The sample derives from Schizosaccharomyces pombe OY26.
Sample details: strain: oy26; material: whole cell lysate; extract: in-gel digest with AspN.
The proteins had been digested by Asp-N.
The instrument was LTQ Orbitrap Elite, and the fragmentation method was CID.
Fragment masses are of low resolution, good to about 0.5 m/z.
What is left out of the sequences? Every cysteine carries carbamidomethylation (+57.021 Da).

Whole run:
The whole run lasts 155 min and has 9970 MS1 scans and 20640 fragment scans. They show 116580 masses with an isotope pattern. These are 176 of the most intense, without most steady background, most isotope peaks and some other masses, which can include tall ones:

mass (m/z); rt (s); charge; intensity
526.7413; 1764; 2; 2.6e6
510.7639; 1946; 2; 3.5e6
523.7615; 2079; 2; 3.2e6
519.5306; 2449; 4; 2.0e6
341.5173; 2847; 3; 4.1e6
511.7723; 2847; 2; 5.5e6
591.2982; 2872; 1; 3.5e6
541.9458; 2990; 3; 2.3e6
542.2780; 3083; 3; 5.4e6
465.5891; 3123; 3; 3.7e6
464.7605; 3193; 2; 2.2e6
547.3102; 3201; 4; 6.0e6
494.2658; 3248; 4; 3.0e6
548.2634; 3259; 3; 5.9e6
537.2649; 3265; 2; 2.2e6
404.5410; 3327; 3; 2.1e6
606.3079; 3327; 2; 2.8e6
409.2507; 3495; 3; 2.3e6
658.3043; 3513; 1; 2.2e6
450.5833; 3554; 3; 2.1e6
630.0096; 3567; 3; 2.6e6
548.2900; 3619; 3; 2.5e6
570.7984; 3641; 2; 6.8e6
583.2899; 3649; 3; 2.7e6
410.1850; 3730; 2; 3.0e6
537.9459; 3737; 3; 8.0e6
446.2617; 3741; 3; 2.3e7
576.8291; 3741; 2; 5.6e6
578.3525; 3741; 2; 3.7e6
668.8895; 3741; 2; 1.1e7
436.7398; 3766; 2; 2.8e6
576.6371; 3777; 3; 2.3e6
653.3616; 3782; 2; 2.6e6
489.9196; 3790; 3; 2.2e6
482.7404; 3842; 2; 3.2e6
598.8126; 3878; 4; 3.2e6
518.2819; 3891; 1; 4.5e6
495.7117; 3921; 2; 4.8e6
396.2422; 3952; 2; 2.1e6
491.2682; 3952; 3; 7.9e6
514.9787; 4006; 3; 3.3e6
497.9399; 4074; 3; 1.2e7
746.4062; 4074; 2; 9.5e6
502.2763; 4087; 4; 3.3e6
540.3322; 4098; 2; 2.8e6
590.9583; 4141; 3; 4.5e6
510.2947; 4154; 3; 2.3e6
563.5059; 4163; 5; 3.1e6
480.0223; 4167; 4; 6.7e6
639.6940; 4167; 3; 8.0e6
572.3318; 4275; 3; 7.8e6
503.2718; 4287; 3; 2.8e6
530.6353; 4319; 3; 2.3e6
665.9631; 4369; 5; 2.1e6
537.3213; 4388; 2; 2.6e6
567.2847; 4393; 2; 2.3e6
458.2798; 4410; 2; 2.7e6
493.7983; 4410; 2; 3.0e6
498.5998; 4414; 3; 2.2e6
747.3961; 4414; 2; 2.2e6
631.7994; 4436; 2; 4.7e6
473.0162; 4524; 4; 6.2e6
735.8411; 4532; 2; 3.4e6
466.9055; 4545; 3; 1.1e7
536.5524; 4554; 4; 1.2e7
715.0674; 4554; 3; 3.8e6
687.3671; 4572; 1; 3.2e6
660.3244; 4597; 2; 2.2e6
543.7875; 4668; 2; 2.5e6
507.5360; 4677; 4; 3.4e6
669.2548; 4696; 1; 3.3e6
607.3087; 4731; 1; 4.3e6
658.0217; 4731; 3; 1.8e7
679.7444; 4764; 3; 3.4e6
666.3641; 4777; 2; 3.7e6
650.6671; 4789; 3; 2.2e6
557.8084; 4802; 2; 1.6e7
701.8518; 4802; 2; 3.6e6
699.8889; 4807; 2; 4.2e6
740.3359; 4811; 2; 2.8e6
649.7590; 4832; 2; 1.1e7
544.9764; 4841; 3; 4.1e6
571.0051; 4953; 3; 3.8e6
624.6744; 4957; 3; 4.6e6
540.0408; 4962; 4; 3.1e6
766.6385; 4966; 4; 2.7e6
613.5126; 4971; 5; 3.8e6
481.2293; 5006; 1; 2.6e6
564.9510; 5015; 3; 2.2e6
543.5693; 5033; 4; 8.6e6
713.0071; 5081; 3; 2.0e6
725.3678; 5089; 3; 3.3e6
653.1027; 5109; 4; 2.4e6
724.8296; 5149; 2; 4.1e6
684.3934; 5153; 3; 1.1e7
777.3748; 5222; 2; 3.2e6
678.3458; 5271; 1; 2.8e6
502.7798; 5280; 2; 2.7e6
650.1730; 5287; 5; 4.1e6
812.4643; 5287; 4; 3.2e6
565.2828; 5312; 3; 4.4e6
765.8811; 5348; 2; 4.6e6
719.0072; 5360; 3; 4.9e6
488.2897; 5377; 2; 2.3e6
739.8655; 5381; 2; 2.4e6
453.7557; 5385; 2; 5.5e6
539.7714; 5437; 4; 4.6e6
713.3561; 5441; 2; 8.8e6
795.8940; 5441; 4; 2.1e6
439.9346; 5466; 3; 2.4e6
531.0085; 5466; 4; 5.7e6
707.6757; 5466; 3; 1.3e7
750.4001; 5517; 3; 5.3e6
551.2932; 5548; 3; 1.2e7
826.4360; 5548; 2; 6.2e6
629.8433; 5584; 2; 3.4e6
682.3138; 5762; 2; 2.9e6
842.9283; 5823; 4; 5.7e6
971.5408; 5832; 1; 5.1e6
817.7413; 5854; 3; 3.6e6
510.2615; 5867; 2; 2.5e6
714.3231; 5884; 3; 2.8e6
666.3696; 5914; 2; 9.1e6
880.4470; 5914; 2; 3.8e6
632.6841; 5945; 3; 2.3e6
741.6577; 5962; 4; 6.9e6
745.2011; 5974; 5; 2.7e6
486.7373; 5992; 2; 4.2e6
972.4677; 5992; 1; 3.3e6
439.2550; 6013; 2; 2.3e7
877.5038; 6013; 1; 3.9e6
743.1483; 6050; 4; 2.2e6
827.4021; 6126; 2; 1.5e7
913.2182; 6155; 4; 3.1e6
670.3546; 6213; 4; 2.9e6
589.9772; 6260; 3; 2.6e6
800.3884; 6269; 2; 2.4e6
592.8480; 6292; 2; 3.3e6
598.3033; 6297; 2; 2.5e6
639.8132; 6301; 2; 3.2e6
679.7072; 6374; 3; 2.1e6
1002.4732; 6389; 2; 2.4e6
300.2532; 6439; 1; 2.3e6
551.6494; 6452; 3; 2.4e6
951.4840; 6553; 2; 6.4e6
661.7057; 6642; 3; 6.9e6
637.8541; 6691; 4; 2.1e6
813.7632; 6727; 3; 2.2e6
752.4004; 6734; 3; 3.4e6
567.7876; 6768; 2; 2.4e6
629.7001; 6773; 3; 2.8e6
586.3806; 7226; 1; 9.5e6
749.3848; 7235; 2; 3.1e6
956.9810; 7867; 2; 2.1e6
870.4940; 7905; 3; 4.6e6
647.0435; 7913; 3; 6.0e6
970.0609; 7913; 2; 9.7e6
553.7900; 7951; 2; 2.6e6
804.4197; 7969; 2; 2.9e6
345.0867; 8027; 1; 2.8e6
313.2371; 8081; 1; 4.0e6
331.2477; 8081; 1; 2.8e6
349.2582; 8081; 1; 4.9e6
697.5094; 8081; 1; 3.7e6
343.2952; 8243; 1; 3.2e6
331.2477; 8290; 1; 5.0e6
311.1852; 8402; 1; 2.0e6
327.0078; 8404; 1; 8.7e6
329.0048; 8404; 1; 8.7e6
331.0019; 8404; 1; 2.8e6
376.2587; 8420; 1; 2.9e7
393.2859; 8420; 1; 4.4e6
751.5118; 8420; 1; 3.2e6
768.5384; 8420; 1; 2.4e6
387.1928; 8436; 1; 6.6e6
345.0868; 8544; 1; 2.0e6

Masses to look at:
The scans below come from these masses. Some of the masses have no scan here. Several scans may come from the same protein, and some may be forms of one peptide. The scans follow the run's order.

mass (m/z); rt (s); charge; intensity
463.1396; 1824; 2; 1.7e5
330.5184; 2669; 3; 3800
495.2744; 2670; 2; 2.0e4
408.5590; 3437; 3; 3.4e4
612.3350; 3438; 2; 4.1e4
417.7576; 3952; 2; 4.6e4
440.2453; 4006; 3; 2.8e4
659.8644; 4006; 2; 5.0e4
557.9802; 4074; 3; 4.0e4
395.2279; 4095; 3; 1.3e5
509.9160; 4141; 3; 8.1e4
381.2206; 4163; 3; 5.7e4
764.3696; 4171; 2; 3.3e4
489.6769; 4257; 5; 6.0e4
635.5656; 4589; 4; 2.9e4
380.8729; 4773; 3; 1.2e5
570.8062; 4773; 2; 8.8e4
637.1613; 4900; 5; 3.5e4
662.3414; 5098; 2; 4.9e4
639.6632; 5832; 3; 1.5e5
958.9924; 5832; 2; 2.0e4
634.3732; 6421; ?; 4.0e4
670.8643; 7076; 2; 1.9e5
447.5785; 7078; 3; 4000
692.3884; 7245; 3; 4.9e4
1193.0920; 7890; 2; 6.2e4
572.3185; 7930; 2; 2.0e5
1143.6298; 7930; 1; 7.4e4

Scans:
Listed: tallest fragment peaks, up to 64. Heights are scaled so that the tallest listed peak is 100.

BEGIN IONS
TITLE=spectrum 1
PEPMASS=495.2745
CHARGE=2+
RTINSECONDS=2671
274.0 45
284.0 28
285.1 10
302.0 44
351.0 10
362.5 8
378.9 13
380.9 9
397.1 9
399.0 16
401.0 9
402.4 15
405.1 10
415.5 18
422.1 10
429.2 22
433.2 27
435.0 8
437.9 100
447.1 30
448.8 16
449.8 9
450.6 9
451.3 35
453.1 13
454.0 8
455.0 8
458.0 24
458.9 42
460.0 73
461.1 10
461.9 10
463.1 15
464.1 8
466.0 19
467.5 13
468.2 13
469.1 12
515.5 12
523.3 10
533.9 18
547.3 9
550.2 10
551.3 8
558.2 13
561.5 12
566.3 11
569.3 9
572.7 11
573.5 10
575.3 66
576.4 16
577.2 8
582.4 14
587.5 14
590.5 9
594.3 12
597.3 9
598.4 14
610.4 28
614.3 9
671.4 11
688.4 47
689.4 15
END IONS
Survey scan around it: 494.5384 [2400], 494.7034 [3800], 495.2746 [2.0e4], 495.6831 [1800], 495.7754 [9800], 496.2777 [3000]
Proposed sequence: DWIKKTQA 95%
Peak labels: y7++ 437.9 | y5+ 575.3 | y6+ 688.4 | a2+ 274.0 | b2+ 302.0 | y4+ 447.1 | b2-H2O+ 284.0 | y5+ iso1 576.4 | y6+ iso1 689.4 | b5+ 671.4 | b3-H2O+ 397.1

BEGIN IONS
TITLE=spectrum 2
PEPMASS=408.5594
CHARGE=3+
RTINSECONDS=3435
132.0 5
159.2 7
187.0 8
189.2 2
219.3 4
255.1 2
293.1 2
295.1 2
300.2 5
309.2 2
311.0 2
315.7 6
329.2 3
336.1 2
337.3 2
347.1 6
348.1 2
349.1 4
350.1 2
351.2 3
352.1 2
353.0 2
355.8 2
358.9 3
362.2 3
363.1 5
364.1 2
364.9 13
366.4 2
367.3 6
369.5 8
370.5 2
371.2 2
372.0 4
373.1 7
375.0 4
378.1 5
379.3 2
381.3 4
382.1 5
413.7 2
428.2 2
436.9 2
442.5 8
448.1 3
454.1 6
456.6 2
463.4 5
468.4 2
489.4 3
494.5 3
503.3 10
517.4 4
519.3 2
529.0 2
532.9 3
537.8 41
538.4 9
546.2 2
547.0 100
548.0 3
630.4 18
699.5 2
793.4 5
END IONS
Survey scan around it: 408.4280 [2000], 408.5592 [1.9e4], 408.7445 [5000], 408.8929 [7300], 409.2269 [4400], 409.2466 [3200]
Proposed sequence: DALKKASAGYSL 99%
Peak labels: b11++ 547.0 | b11-H2O++ 537.8 | b10++ 503.3 | b2+ 187.0 | y1+ 132.0 | y3+ 382.1 | b3+ 300.2 | y10++ 519.3

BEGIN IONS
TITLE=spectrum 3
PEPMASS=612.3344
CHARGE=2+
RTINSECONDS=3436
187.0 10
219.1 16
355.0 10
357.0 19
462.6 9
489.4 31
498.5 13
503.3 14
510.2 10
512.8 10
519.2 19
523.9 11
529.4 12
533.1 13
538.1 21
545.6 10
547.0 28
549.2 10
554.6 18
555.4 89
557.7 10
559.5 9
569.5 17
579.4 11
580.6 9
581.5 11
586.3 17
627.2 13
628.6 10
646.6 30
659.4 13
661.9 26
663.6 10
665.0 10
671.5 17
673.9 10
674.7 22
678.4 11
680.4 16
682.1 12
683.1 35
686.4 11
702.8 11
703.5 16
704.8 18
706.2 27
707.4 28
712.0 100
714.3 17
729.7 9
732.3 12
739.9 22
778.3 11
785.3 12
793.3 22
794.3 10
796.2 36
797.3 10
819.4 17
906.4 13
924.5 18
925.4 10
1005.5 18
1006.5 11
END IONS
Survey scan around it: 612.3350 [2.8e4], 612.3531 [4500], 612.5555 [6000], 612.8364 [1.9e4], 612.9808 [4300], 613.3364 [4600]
Proposed sequence: DALKKASAGYSL 99%
Peak labels: y8+ 796.2 | y9+ 924.5 | b10+ 1005.5 | b7+ 714.3 | y2+ 219.1 | b6+ 627.2 | b8+ 785.3 | b10+ iso1 1006.5 | b2+ 187.0 | y5+ 510.2 | y9+ iso1 925.4 | y8+ iso1 797.3

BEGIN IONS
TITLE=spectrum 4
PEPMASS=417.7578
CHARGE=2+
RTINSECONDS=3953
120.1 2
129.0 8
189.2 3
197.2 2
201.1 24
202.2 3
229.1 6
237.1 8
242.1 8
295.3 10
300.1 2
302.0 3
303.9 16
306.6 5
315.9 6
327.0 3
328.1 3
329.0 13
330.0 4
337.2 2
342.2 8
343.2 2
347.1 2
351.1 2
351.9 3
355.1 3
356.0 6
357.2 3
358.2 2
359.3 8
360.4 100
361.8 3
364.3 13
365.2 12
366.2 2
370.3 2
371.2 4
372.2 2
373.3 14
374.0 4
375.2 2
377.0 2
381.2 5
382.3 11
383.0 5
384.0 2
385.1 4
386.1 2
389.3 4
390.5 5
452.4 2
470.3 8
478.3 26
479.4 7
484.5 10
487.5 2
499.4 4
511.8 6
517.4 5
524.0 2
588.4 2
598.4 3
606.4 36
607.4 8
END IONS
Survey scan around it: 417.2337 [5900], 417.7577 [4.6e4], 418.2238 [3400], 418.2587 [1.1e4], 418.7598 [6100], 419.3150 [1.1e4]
Proposed sequence: DIKIKFA 95%
Peak labels: y6++ 360.4 | y5+ 606.4 | y4+ 478.3 | a2+ 201.1 | y5++ 303.9 | b6++ 373.3 | y3+ 365.2 | y2+ 237.1 | b4+ 470.3 | y5+ iso1 607.4 | y4+ iso1 479.4 | b2+ 229.1 | b5+ 598.4 | y3+ iso1 366.2 | immonium F 120.1

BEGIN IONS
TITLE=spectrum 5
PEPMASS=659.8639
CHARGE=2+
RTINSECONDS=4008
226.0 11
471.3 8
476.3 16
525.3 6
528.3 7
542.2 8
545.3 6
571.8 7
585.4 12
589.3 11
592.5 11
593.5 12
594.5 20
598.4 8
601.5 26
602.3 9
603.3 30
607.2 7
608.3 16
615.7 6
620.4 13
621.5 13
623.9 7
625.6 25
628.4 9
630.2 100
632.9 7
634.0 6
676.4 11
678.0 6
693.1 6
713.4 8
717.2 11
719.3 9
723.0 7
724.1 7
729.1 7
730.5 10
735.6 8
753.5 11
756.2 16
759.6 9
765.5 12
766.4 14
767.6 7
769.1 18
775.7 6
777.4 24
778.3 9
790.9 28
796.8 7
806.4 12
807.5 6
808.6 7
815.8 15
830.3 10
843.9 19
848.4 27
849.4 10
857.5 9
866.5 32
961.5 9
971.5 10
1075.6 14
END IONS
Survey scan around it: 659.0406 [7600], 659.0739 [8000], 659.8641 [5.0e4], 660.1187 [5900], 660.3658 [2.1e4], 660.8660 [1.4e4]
Proposed sequence: DKNLATSIKSEI 99%
Peak labels: y8+ 848.4 | y7+ 777.4 | b11++ 594.5 | y4+ 476.3 | y10+ 1075.6 | y5+ 589.3 | y6+ 676.4 | b2-H2O+ 226.0 | y8+ iso1 849.4 | b9+ 971.5 | y9+ 961.5 | y7+ iso1 778.3 | b4+ 471.3 | b5+ 542.2 | b5-NH3+ 525.3

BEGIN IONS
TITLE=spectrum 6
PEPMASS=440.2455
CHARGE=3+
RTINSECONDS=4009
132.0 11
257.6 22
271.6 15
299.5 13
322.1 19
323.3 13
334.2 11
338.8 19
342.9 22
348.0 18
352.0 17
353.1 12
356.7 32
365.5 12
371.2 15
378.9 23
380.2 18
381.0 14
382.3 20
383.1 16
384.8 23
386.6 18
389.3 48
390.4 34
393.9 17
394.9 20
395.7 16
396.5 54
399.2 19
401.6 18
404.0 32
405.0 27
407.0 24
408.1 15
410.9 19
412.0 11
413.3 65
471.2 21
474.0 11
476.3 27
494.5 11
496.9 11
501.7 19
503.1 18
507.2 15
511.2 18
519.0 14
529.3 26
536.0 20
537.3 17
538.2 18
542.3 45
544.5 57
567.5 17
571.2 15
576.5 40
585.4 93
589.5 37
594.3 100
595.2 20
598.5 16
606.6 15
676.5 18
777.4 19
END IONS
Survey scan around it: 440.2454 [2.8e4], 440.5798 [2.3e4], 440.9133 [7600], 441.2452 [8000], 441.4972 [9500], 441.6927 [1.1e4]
The same neutral mass as scan 5, in a different charge state and at about the same time. The peaks in common include that scan's b4+, b5+, b11++, y4+, y5+, y6+ and y7+.
Proposed sequence: DKNLATSIKSEI 99%
Peak labels: b11++ 594.3 | b11-H2O++ 585.4 | b8-H2O++ 413.3 | y7++ 389.3 | b5+ 542.3 | y5+ 589.5 | b7-H2O++ 356.7 | y4+ 476.3 | b4+ 471.2 | y6++ 338.8 | y7+ 777.4 | y6+ 676.5 | b5++ 271.6 | y1+ 132.0

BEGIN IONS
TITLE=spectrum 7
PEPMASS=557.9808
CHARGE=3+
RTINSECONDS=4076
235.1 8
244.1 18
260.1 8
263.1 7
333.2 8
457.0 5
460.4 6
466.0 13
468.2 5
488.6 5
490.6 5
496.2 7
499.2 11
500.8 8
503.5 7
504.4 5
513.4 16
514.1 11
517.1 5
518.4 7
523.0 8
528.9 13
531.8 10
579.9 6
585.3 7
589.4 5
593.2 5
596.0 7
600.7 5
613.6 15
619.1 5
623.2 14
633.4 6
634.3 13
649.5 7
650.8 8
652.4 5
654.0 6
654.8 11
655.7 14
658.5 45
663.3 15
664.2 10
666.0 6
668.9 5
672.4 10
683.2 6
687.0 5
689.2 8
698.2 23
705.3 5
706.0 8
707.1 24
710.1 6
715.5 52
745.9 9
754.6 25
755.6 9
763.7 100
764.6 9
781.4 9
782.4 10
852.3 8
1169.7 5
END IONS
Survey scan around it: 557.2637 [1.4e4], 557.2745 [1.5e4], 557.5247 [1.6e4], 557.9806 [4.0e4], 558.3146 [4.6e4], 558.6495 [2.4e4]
Proposed sequence: DQIAAKTKEVQLSLQ 99%
Peak labels: b14++ 763.7 | y12++ 658.5 | b14-H2O++ 754.6 | b13++ 707.1 | b13-H2O++ 698.2 | b2+ 244.1 | b12++ 663.3 | y11++ 623.2 | b12-NH3++ or b12-H2O++ 654.8 | b5+ 499.2 | y13-H2O++ 706.0 | y2+ 260.1 | y4+ 460.4

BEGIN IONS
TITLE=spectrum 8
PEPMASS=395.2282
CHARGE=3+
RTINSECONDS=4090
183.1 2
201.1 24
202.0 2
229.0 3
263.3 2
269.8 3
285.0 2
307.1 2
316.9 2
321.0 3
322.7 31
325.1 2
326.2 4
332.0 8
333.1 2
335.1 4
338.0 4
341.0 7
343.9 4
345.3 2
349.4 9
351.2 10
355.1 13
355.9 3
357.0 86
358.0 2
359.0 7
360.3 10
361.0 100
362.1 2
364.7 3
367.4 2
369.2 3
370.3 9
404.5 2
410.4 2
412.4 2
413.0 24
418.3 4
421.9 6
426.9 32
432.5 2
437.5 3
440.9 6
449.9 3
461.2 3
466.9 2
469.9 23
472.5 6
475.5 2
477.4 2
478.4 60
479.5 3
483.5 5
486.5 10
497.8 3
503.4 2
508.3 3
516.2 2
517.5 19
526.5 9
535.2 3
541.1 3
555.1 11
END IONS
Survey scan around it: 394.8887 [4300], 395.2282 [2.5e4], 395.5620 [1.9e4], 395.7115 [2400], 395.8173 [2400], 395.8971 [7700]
Proposed sequence: DLLRGIRFHG 98%
Peak labels: y9+++ 357.0 | y8++ 478.4 | a2+ 201.1 | b7++ 413.0 | b9++ or b5+ 555.1 | b8++ 486.5 | y3+ 360.3 | b9+++ 370.3 | b2+ 229.0

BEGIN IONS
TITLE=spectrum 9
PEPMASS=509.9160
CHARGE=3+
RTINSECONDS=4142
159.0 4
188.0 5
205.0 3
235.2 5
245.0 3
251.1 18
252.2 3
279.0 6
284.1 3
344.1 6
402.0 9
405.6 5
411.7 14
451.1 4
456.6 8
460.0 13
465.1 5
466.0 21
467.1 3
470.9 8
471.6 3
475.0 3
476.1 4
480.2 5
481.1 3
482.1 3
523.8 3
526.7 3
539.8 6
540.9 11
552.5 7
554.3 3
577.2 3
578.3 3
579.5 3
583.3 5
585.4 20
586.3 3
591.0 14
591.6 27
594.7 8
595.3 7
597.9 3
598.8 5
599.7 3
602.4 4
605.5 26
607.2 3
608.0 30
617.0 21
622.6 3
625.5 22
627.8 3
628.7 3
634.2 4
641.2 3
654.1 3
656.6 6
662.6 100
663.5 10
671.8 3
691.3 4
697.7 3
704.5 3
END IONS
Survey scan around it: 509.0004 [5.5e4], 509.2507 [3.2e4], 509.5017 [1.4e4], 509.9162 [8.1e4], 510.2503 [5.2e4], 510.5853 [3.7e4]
Proposed sequence: DYPIRHGQIENW 90%
Peak labels: b11++ 662.6 | b10++ 605.5 | y10++ 625.5 | a2+ 251.1 | b9++ 540.9 | b2+ 279.0 | y1+ 205.0

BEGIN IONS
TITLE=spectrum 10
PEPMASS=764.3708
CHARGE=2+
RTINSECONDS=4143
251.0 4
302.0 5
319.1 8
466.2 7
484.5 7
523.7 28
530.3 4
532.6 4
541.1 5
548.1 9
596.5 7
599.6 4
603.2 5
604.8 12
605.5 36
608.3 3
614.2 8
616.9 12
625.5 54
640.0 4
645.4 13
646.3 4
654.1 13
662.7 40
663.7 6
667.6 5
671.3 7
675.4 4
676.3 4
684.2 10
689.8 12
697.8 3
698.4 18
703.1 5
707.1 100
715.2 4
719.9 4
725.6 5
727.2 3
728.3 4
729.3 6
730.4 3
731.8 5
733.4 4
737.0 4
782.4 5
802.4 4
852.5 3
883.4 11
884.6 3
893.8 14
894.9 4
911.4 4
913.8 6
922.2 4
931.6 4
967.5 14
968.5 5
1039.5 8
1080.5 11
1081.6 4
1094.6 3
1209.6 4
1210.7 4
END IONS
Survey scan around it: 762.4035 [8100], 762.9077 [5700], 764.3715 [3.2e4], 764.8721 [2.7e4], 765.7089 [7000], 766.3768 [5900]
The same neutral mass as scan 9, at another charge and at about the same time. The peaks in common include scan 9's b10++, b11++ and y10++.
Proposed sequence: DYPIRHGQIENW 99%
Peak labels: y11++ 707.1 | y10++ 625.5 | b11++ 662.7 | b10++ 605.5 | b8+ 967.5 | b5+ 645.4 | y7+ 883.4 | b9+ 1080.5 | y8+ 1039.5 | y2+ 319.1 | y5-H2O+ 671.3 | y6-NH3+ 729.3 | b6+ 782.4 | b8+ iso1 968.5 | y2-NH3+ 302.0 | y6-H2O+ 728.3 | b9+ iso1 1081.6 | b5+ iso1 646.3 | b10+ 1209.6 | y7+ iso1 884.6 | y6-NH3+ iso1 730.4

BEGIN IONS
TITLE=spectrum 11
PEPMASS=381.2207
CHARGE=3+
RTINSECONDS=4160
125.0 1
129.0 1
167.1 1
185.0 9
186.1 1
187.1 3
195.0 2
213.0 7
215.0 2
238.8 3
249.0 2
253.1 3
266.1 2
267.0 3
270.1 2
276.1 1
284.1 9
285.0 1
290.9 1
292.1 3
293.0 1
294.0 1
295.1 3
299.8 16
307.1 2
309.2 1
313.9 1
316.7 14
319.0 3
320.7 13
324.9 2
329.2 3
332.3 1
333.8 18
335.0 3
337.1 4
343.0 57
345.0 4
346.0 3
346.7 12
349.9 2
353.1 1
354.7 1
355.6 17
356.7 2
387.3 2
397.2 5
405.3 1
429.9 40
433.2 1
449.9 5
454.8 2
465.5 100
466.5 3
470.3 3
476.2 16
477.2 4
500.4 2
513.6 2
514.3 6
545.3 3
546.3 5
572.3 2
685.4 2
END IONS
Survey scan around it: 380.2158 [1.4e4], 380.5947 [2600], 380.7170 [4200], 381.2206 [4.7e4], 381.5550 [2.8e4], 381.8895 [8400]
Proposed sequence: DPALLRPGRF 95%
Peak labels: y8++ 465.5 | y9+++ 343.0 | y7++ 429.9 | b6++ 333.8 | y4+ 476.2 | y5++ 316.7 | a2+ 185.0 | b3+ 284.1 | b2+ 213.0 | b4+ 397.2 | y4+ iso1 477.2 | b3-H2O+ 266.1

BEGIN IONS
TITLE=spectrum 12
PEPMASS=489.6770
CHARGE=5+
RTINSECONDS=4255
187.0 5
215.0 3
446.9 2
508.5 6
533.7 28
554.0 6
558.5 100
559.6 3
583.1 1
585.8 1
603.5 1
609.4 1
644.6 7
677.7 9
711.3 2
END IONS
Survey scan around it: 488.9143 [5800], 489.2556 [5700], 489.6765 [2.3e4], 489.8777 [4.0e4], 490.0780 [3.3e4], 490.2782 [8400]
Proposed sequence: DVWNAQLGYAIALSAAVLLAVAKS 60% / other 40%
Peak labels: a2+ 187.0 | b2+ 215.0

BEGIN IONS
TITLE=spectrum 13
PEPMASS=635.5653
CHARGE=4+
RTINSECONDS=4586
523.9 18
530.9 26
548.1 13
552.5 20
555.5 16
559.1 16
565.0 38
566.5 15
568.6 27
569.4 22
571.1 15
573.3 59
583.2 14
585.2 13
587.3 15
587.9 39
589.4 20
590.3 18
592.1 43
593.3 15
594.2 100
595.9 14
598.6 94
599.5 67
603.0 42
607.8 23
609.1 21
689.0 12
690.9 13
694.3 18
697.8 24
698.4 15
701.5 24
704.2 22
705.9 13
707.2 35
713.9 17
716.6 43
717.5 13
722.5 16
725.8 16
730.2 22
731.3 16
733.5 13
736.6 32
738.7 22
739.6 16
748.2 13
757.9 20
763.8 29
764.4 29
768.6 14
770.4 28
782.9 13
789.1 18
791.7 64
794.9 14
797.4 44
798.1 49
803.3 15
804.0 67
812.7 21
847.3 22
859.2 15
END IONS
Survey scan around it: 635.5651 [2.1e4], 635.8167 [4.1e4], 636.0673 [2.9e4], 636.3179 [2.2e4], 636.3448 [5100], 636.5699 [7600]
Proposed sequence: DREPDRYLKYASESITGHSTTI 90%
Peak labels: y7+ 716.6 | b18+++ 707.2 | y7+ iso1 717.5

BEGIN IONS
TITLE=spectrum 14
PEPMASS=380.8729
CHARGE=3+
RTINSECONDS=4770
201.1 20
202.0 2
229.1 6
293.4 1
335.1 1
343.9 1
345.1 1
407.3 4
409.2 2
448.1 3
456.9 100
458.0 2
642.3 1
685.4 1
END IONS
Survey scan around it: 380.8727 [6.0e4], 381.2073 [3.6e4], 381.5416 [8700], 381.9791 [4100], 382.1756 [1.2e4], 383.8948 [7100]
Proposed sequence: DIVKEFSRF 99%
Peak labels: y7++ 456.9 | a2+ 201.1 | b2+ 229.1 | y6++ 407.3 | y5+ 685.4

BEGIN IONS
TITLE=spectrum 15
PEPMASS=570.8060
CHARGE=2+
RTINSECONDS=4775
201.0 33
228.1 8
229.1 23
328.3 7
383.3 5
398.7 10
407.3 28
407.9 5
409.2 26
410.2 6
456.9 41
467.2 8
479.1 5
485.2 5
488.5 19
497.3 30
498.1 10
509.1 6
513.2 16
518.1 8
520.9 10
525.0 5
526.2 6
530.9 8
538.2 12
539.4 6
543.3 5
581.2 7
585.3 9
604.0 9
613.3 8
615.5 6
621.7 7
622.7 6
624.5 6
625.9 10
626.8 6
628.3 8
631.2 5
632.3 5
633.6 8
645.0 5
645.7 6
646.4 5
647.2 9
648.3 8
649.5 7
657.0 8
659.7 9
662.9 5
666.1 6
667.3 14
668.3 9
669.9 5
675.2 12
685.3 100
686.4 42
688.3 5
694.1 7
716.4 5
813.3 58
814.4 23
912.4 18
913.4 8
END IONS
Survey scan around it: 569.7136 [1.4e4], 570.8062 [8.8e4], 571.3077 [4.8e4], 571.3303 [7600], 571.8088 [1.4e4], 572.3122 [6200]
Same neutral mass as scan 14, in a different charge state and at about the same time. Shared peaks include scan 14's b2+, y5+, y6++ and y7++.
Proposed sequence: DIVKEFSRF 99%
Peak labels: y5+ 685.3 | y6+ 813.3 | y5+ iso1 686.4 | y7++ 456.9 | a2+ 201.0 | y6++ 407.3 | y3+ 409.2 | y6+ iso1 814.4 | b2+ 229.1 | y7+ 912.4 | y8++ 513.2 | y5-H2O+ 667.3 | y4-H2O+ 538.2 | b5+ 585.3 | y7+ iso1 913.4 | y3+ iso1 410.2

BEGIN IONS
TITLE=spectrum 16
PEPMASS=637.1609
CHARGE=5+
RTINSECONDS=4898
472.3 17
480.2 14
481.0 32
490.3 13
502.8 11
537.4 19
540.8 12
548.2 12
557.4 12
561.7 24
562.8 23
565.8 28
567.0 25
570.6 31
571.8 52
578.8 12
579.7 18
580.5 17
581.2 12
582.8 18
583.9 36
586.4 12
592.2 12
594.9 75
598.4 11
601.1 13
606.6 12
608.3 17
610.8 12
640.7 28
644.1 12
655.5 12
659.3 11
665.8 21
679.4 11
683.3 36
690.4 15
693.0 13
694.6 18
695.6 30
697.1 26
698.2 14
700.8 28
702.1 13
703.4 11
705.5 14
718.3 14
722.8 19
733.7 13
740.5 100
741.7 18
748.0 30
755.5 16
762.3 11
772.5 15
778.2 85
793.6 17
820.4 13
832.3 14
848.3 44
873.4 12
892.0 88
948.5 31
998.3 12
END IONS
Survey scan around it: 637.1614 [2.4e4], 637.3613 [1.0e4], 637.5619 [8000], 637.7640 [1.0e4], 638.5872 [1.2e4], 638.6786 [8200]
Proposed sequence: DVRKGLYKNIVLSGGSTLFKN(+0.98)FGNRLQR 35% / DVRKGLYKNIVLSGGSTLFKNFGN(+0.98)RLQR 30% / DVRKGLYKNIVLSGGSTLFKNFGNRLQR with an M+1 precursor 15% / DVRKGLYKNIVLSGGSTLFKNFGNRLQ(+0.98)R 10%
The 1 Da shift has two readings: isotope or deamidation.
Peak labels for the first candidate: y16++ 892.0 | y15++ 848.3 | b8++ 481.0 | y17++ 948.5 | y12++ 748.0 | b14++ 772.5 | b7+ 832.3 | y18++ 998.3

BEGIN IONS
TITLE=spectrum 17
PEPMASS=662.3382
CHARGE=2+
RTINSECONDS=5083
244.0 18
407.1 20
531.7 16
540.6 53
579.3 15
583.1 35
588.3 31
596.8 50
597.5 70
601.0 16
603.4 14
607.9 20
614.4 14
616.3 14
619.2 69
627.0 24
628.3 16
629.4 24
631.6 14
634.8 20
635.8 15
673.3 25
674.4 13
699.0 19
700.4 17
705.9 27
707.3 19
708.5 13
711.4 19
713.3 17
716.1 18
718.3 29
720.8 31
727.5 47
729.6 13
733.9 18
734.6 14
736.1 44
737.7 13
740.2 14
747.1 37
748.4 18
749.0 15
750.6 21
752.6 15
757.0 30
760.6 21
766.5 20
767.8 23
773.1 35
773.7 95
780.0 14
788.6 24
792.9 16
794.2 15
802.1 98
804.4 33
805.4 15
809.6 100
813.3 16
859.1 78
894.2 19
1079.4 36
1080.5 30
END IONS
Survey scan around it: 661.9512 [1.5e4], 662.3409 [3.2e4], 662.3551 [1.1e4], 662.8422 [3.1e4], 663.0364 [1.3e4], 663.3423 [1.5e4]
Proposed sequence: NEYLIPSMMIL 55% / other 45%
Peak labels: b9+ 1079.4 | y7+ 804.4 | y6-H2O+ 673.3 | b3+ 407.1 | b2+ 244.0 | b6-NH3+ 713.3 | y7+ iso1 805.4 | b5-NH3+ 616.3 | y6-H2O+ iso1 674.4

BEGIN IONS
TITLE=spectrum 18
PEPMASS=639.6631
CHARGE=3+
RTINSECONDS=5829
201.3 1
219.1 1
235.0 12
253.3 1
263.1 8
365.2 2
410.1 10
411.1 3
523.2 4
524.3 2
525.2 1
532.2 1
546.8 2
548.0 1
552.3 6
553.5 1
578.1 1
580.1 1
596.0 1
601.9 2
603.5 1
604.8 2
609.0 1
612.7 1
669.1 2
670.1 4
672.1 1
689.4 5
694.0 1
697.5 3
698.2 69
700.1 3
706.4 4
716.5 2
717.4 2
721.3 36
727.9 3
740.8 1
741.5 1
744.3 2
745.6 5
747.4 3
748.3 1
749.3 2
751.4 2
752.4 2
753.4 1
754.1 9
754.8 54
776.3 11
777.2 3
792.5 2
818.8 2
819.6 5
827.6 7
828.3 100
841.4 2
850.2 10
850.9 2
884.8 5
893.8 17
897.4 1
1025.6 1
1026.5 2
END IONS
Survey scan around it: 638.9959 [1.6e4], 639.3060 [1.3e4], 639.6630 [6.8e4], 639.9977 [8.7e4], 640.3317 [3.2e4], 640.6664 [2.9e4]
Proposed sequence: DFFIGNDALKKASAGYSL 90%
Peak labels: y16++ 828.3 | y14++ 698.2 | y15++ 754.8 | b17++ 893.8 | a2+ 235.0 | b16++ 850.2 | b3+ 410.1 | b2+ 263.1 | b4+ 523.2 | b3+ iso1 411.1

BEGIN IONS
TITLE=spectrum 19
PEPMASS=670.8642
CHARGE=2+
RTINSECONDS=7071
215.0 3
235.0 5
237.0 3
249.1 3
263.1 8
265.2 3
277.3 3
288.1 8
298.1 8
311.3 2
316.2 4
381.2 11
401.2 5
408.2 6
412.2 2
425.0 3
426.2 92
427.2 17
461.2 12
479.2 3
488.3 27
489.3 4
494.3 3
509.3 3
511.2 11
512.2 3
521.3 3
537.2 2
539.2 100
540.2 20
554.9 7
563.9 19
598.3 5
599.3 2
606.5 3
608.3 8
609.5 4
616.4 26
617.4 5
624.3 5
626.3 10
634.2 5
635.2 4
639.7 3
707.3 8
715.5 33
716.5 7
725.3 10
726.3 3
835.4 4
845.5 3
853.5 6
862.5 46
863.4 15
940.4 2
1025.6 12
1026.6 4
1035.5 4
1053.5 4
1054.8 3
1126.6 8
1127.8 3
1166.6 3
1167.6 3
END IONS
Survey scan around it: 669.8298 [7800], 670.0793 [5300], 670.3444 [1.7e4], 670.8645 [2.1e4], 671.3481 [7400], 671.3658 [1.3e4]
Proposed sequence: DVTYFVQSLLR 99%
Peak labels: y7+ 862.5 | y6+ 715.5 | y4+ 488.3 | y5+ 616.4 | y9++ 563.9 | y7+ iso1 863.4 | y8+ 1025.6 | b4-H2O+ 461.2 | b5+ 626.3 | b6+ 725.3 | a3+ or y2+ 288.1 | b6-H2O+ 707.3 | y9+ 1126.6 | b3-H2O+ 298.1 | b5-H2O+ 608.3 | y6+ iso1 716.5 | b7+ 853.5 | y5+ iso1 617.4 | y3+ 401.2 | b3+ 316.2 | y8+ iso1 1026.6 | b9-H2O+ 1035.5 | y4+ iso1 489.3 | b9+ 1053.5 | b7-H2O+ 835.4 | b5-H2O+ iso1 609.5 | y9+ iso1 1127.8 | b6+ iso1 726.3 | b10+ 1166.6 | b4+ 479.2 | b2+ 215.0 | y7-NH3+ 845.5 | b10+ iso1 1167.6 | b8+ 940.4

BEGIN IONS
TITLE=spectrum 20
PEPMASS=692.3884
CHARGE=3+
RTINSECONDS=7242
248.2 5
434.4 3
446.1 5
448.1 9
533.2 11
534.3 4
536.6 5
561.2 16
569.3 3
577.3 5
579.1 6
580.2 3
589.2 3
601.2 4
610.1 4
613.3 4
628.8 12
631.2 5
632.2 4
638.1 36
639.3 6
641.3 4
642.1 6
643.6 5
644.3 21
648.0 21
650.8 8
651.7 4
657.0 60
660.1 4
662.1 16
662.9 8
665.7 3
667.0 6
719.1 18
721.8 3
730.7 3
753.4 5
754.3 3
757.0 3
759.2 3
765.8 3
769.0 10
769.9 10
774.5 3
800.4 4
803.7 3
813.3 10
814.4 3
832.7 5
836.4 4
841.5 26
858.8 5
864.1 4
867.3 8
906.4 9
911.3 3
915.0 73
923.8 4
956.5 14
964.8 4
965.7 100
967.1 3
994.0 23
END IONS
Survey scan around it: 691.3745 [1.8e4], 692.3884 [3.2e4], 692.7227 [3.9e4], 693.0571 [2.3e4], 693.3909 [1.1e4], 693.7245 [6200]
Proposed sequence: DNIDLIAKRLAVLTSGFTGA 55% / other 45%
Peak labels: b16++ 841.5 | b19++ 994.0 | b12++ 662.1 | b16+++ 561.2 | b18-H2O++ or b18-NH3++ 956.5 | b14++ 769.0 | y17++ 867.3 | y8+ 753.4 | y3+ 248.2 | y8+ iso1 754.3

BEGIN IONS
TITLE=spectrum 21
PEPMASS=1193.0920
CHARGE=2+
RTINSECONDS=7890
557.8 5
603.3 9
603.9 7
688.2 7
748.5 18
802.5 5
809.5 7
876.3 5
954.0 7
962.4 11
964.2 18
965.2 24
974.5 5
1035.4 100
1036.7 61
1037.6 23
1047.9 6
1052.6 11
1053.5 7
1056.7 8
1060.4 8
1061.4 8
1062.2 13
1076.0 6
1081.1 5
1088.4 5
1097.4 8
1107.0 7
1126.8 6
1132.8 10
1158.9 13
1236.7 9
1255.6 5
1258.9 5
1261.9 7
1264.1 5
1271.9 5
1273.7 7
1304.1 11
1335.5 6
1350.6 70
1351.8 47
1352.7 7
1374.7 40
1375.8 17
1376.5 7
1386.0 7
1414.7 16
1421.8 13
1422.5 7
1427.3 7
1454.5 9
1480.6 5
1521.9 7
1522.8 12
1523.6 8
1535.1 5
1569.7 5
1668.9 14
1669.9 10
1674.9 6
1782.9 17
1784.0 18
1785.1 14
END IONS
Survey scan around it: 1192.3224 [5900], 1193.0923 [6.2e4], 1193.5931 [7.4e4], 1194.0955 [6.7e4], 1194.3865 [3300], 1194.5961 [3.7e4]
Proposed sequence: DVGFERFLAPEIFFNPEIASS 99%
Peak labels: b9+ 1035.4 | y12+ 1350.6 | b12+ 1374.7 | b15+ iso1 1784.0 | b8+ 964.2 | b12+ iso1 1375.8 | b15+ 1782.9 | b14+ 1668.9 | y13+ 1421.8 | b14+ iso1 1669.9 | b10+ 1132.8 | y6+ 603.3 | y11-NH3+ 1236.7 | b13+ 1521.9

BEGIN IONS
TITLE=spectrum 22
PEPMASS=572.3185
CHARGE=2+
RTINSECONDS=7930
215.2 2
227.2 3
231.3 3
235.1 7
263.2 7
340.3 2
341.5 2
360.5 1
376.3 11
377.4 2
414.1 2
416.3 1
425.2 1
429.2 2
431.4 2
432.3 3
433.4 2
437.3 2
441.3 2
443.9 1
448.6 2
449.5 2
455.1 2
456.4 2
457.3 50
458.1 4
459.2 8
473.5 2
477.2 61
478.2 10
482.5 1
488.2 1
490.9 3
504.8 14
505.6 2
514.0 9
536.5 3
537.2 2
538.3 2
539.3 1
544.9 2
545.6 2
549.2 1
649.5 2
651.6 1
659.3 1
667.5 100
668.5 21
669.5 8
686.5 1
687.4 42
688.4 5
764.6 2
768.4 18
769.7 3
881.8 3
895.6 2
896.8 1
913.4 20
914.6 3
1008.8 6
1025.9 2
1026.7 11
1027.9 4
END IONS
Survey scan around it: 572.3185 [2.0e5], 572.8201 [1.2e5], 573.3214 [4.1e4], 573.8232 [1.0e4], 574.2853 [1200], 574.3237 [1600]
Proposed sequence: DFLTPLPELV 99%
Peak labels: y6+ 667.5 | b4+ 477.2 | y4+ 457.3 | b6+ 687.4 | y6+ iso1 668.5 | b8+ 913.4 | y7+ 768.4 | b9+ 1026.7 | b3+ 376.3 | b4+ iso1 478.2 | b4-H2O+ 459.2 | a2+ 235.1 | b2+ 263.2 | b6+ iso1 688.4 | y4+ iso1 458.1 | y8+ 881.8 | y2+ 231.3 | b8+ iso1 914.6 | b8-H2O+ 895.6 | b3+ iso1 377.4 | b8-H2O+ iso1 896.8

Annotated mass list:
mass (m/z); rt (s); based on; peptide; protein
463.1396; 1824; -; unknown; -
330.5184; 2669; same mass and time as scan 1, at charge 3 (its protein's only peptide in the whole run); DWIKKTQA; rib5 (rests on one peptide)
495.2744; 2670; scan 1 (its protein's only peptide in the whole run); DWIKKTQA; rib5 (rests on one peptide)
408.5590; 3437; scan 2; DALKKASAGYSL; act2
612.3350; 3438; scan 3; DALKKASAGYSL; act2
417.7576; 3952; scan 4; DIKIKFA; yta12
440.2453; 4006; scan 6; DKNLATSIKSEI; nop56
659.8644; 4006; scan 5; DKNLATSIKSEI; nop56
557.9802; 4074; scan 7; DQIAAKTKEVQLSLQ; nop56
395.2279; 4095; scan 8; DLLRGIRFHG; nop56
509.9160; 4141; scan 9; DYPIRHGQIENW; act2
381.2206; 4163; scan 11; DPALLRPGRF; yta12
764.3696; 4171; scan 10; DYPIRHGQIENW; act2
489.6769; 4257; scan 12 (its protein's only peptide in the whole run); DVWNAQLGYAIALSAAVLLAVAKS (uncertain); SPAC14C4.07, if the peptide is right (rests on one peptide)
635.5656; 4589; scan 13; DREPDRYLKYASESITGHSTTI; act2
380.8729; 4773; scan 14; DIVKEFSRF; act2
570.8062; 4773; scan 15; DIVKEFSRF; act2
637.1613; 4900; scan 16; DVRKGLYKNIVLSGGSTLFKN(+0.98)FGNRLQR (uncertain); act2
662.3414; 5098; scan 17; NEYLIPSMMIL (uncertain); -
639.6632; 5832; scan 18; DFFIGNDALKKASAGYSL; act2
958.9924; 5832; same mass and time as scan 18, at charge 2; DFFIGNDALKKASAGYSL; act2
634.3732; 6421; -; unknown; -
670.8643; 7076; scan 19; DVTYFVQSLLR; act2
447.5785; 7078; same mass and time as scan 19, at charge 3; DVTYFVQSLLR; act2
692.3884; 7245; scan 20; DNIDLIAKRLAVLTSGFTGA (uncertain); yta12, if the peptide is right
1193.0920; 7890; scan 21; DVGFERFLAPEIFFNPEIASS; act2
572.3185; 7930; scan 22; DFLTPLPELV; act2
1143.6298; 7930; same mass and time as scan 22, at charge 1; DFLTPLPELV; act2

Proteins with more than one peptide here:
- Scans 2, 3, 9, 10, 13, 14, 15, 16, 18, 19, 21 and 22: 9 peptides of Actin-related protein 3 (act2, P32390). These scans cover residues 73-102, 215-225, 250-311 and 321-348 of its 427 residues.
- Scans 4 and 11: 2 peptides of Mitochondrial inner membrane m-AAA protease component yta12 (yta12, Q9HGM3). These scans cover residues 290-296 and 449-458 of its 773 residues. Scan 20 may belong here too.
- Scans 5, 6, 7 and 8: 3 peptides of Nucleolar protein 56 (nop56, O94514). These scans cover residues 22-36, 98-109 and 122-131 of its 497 residues.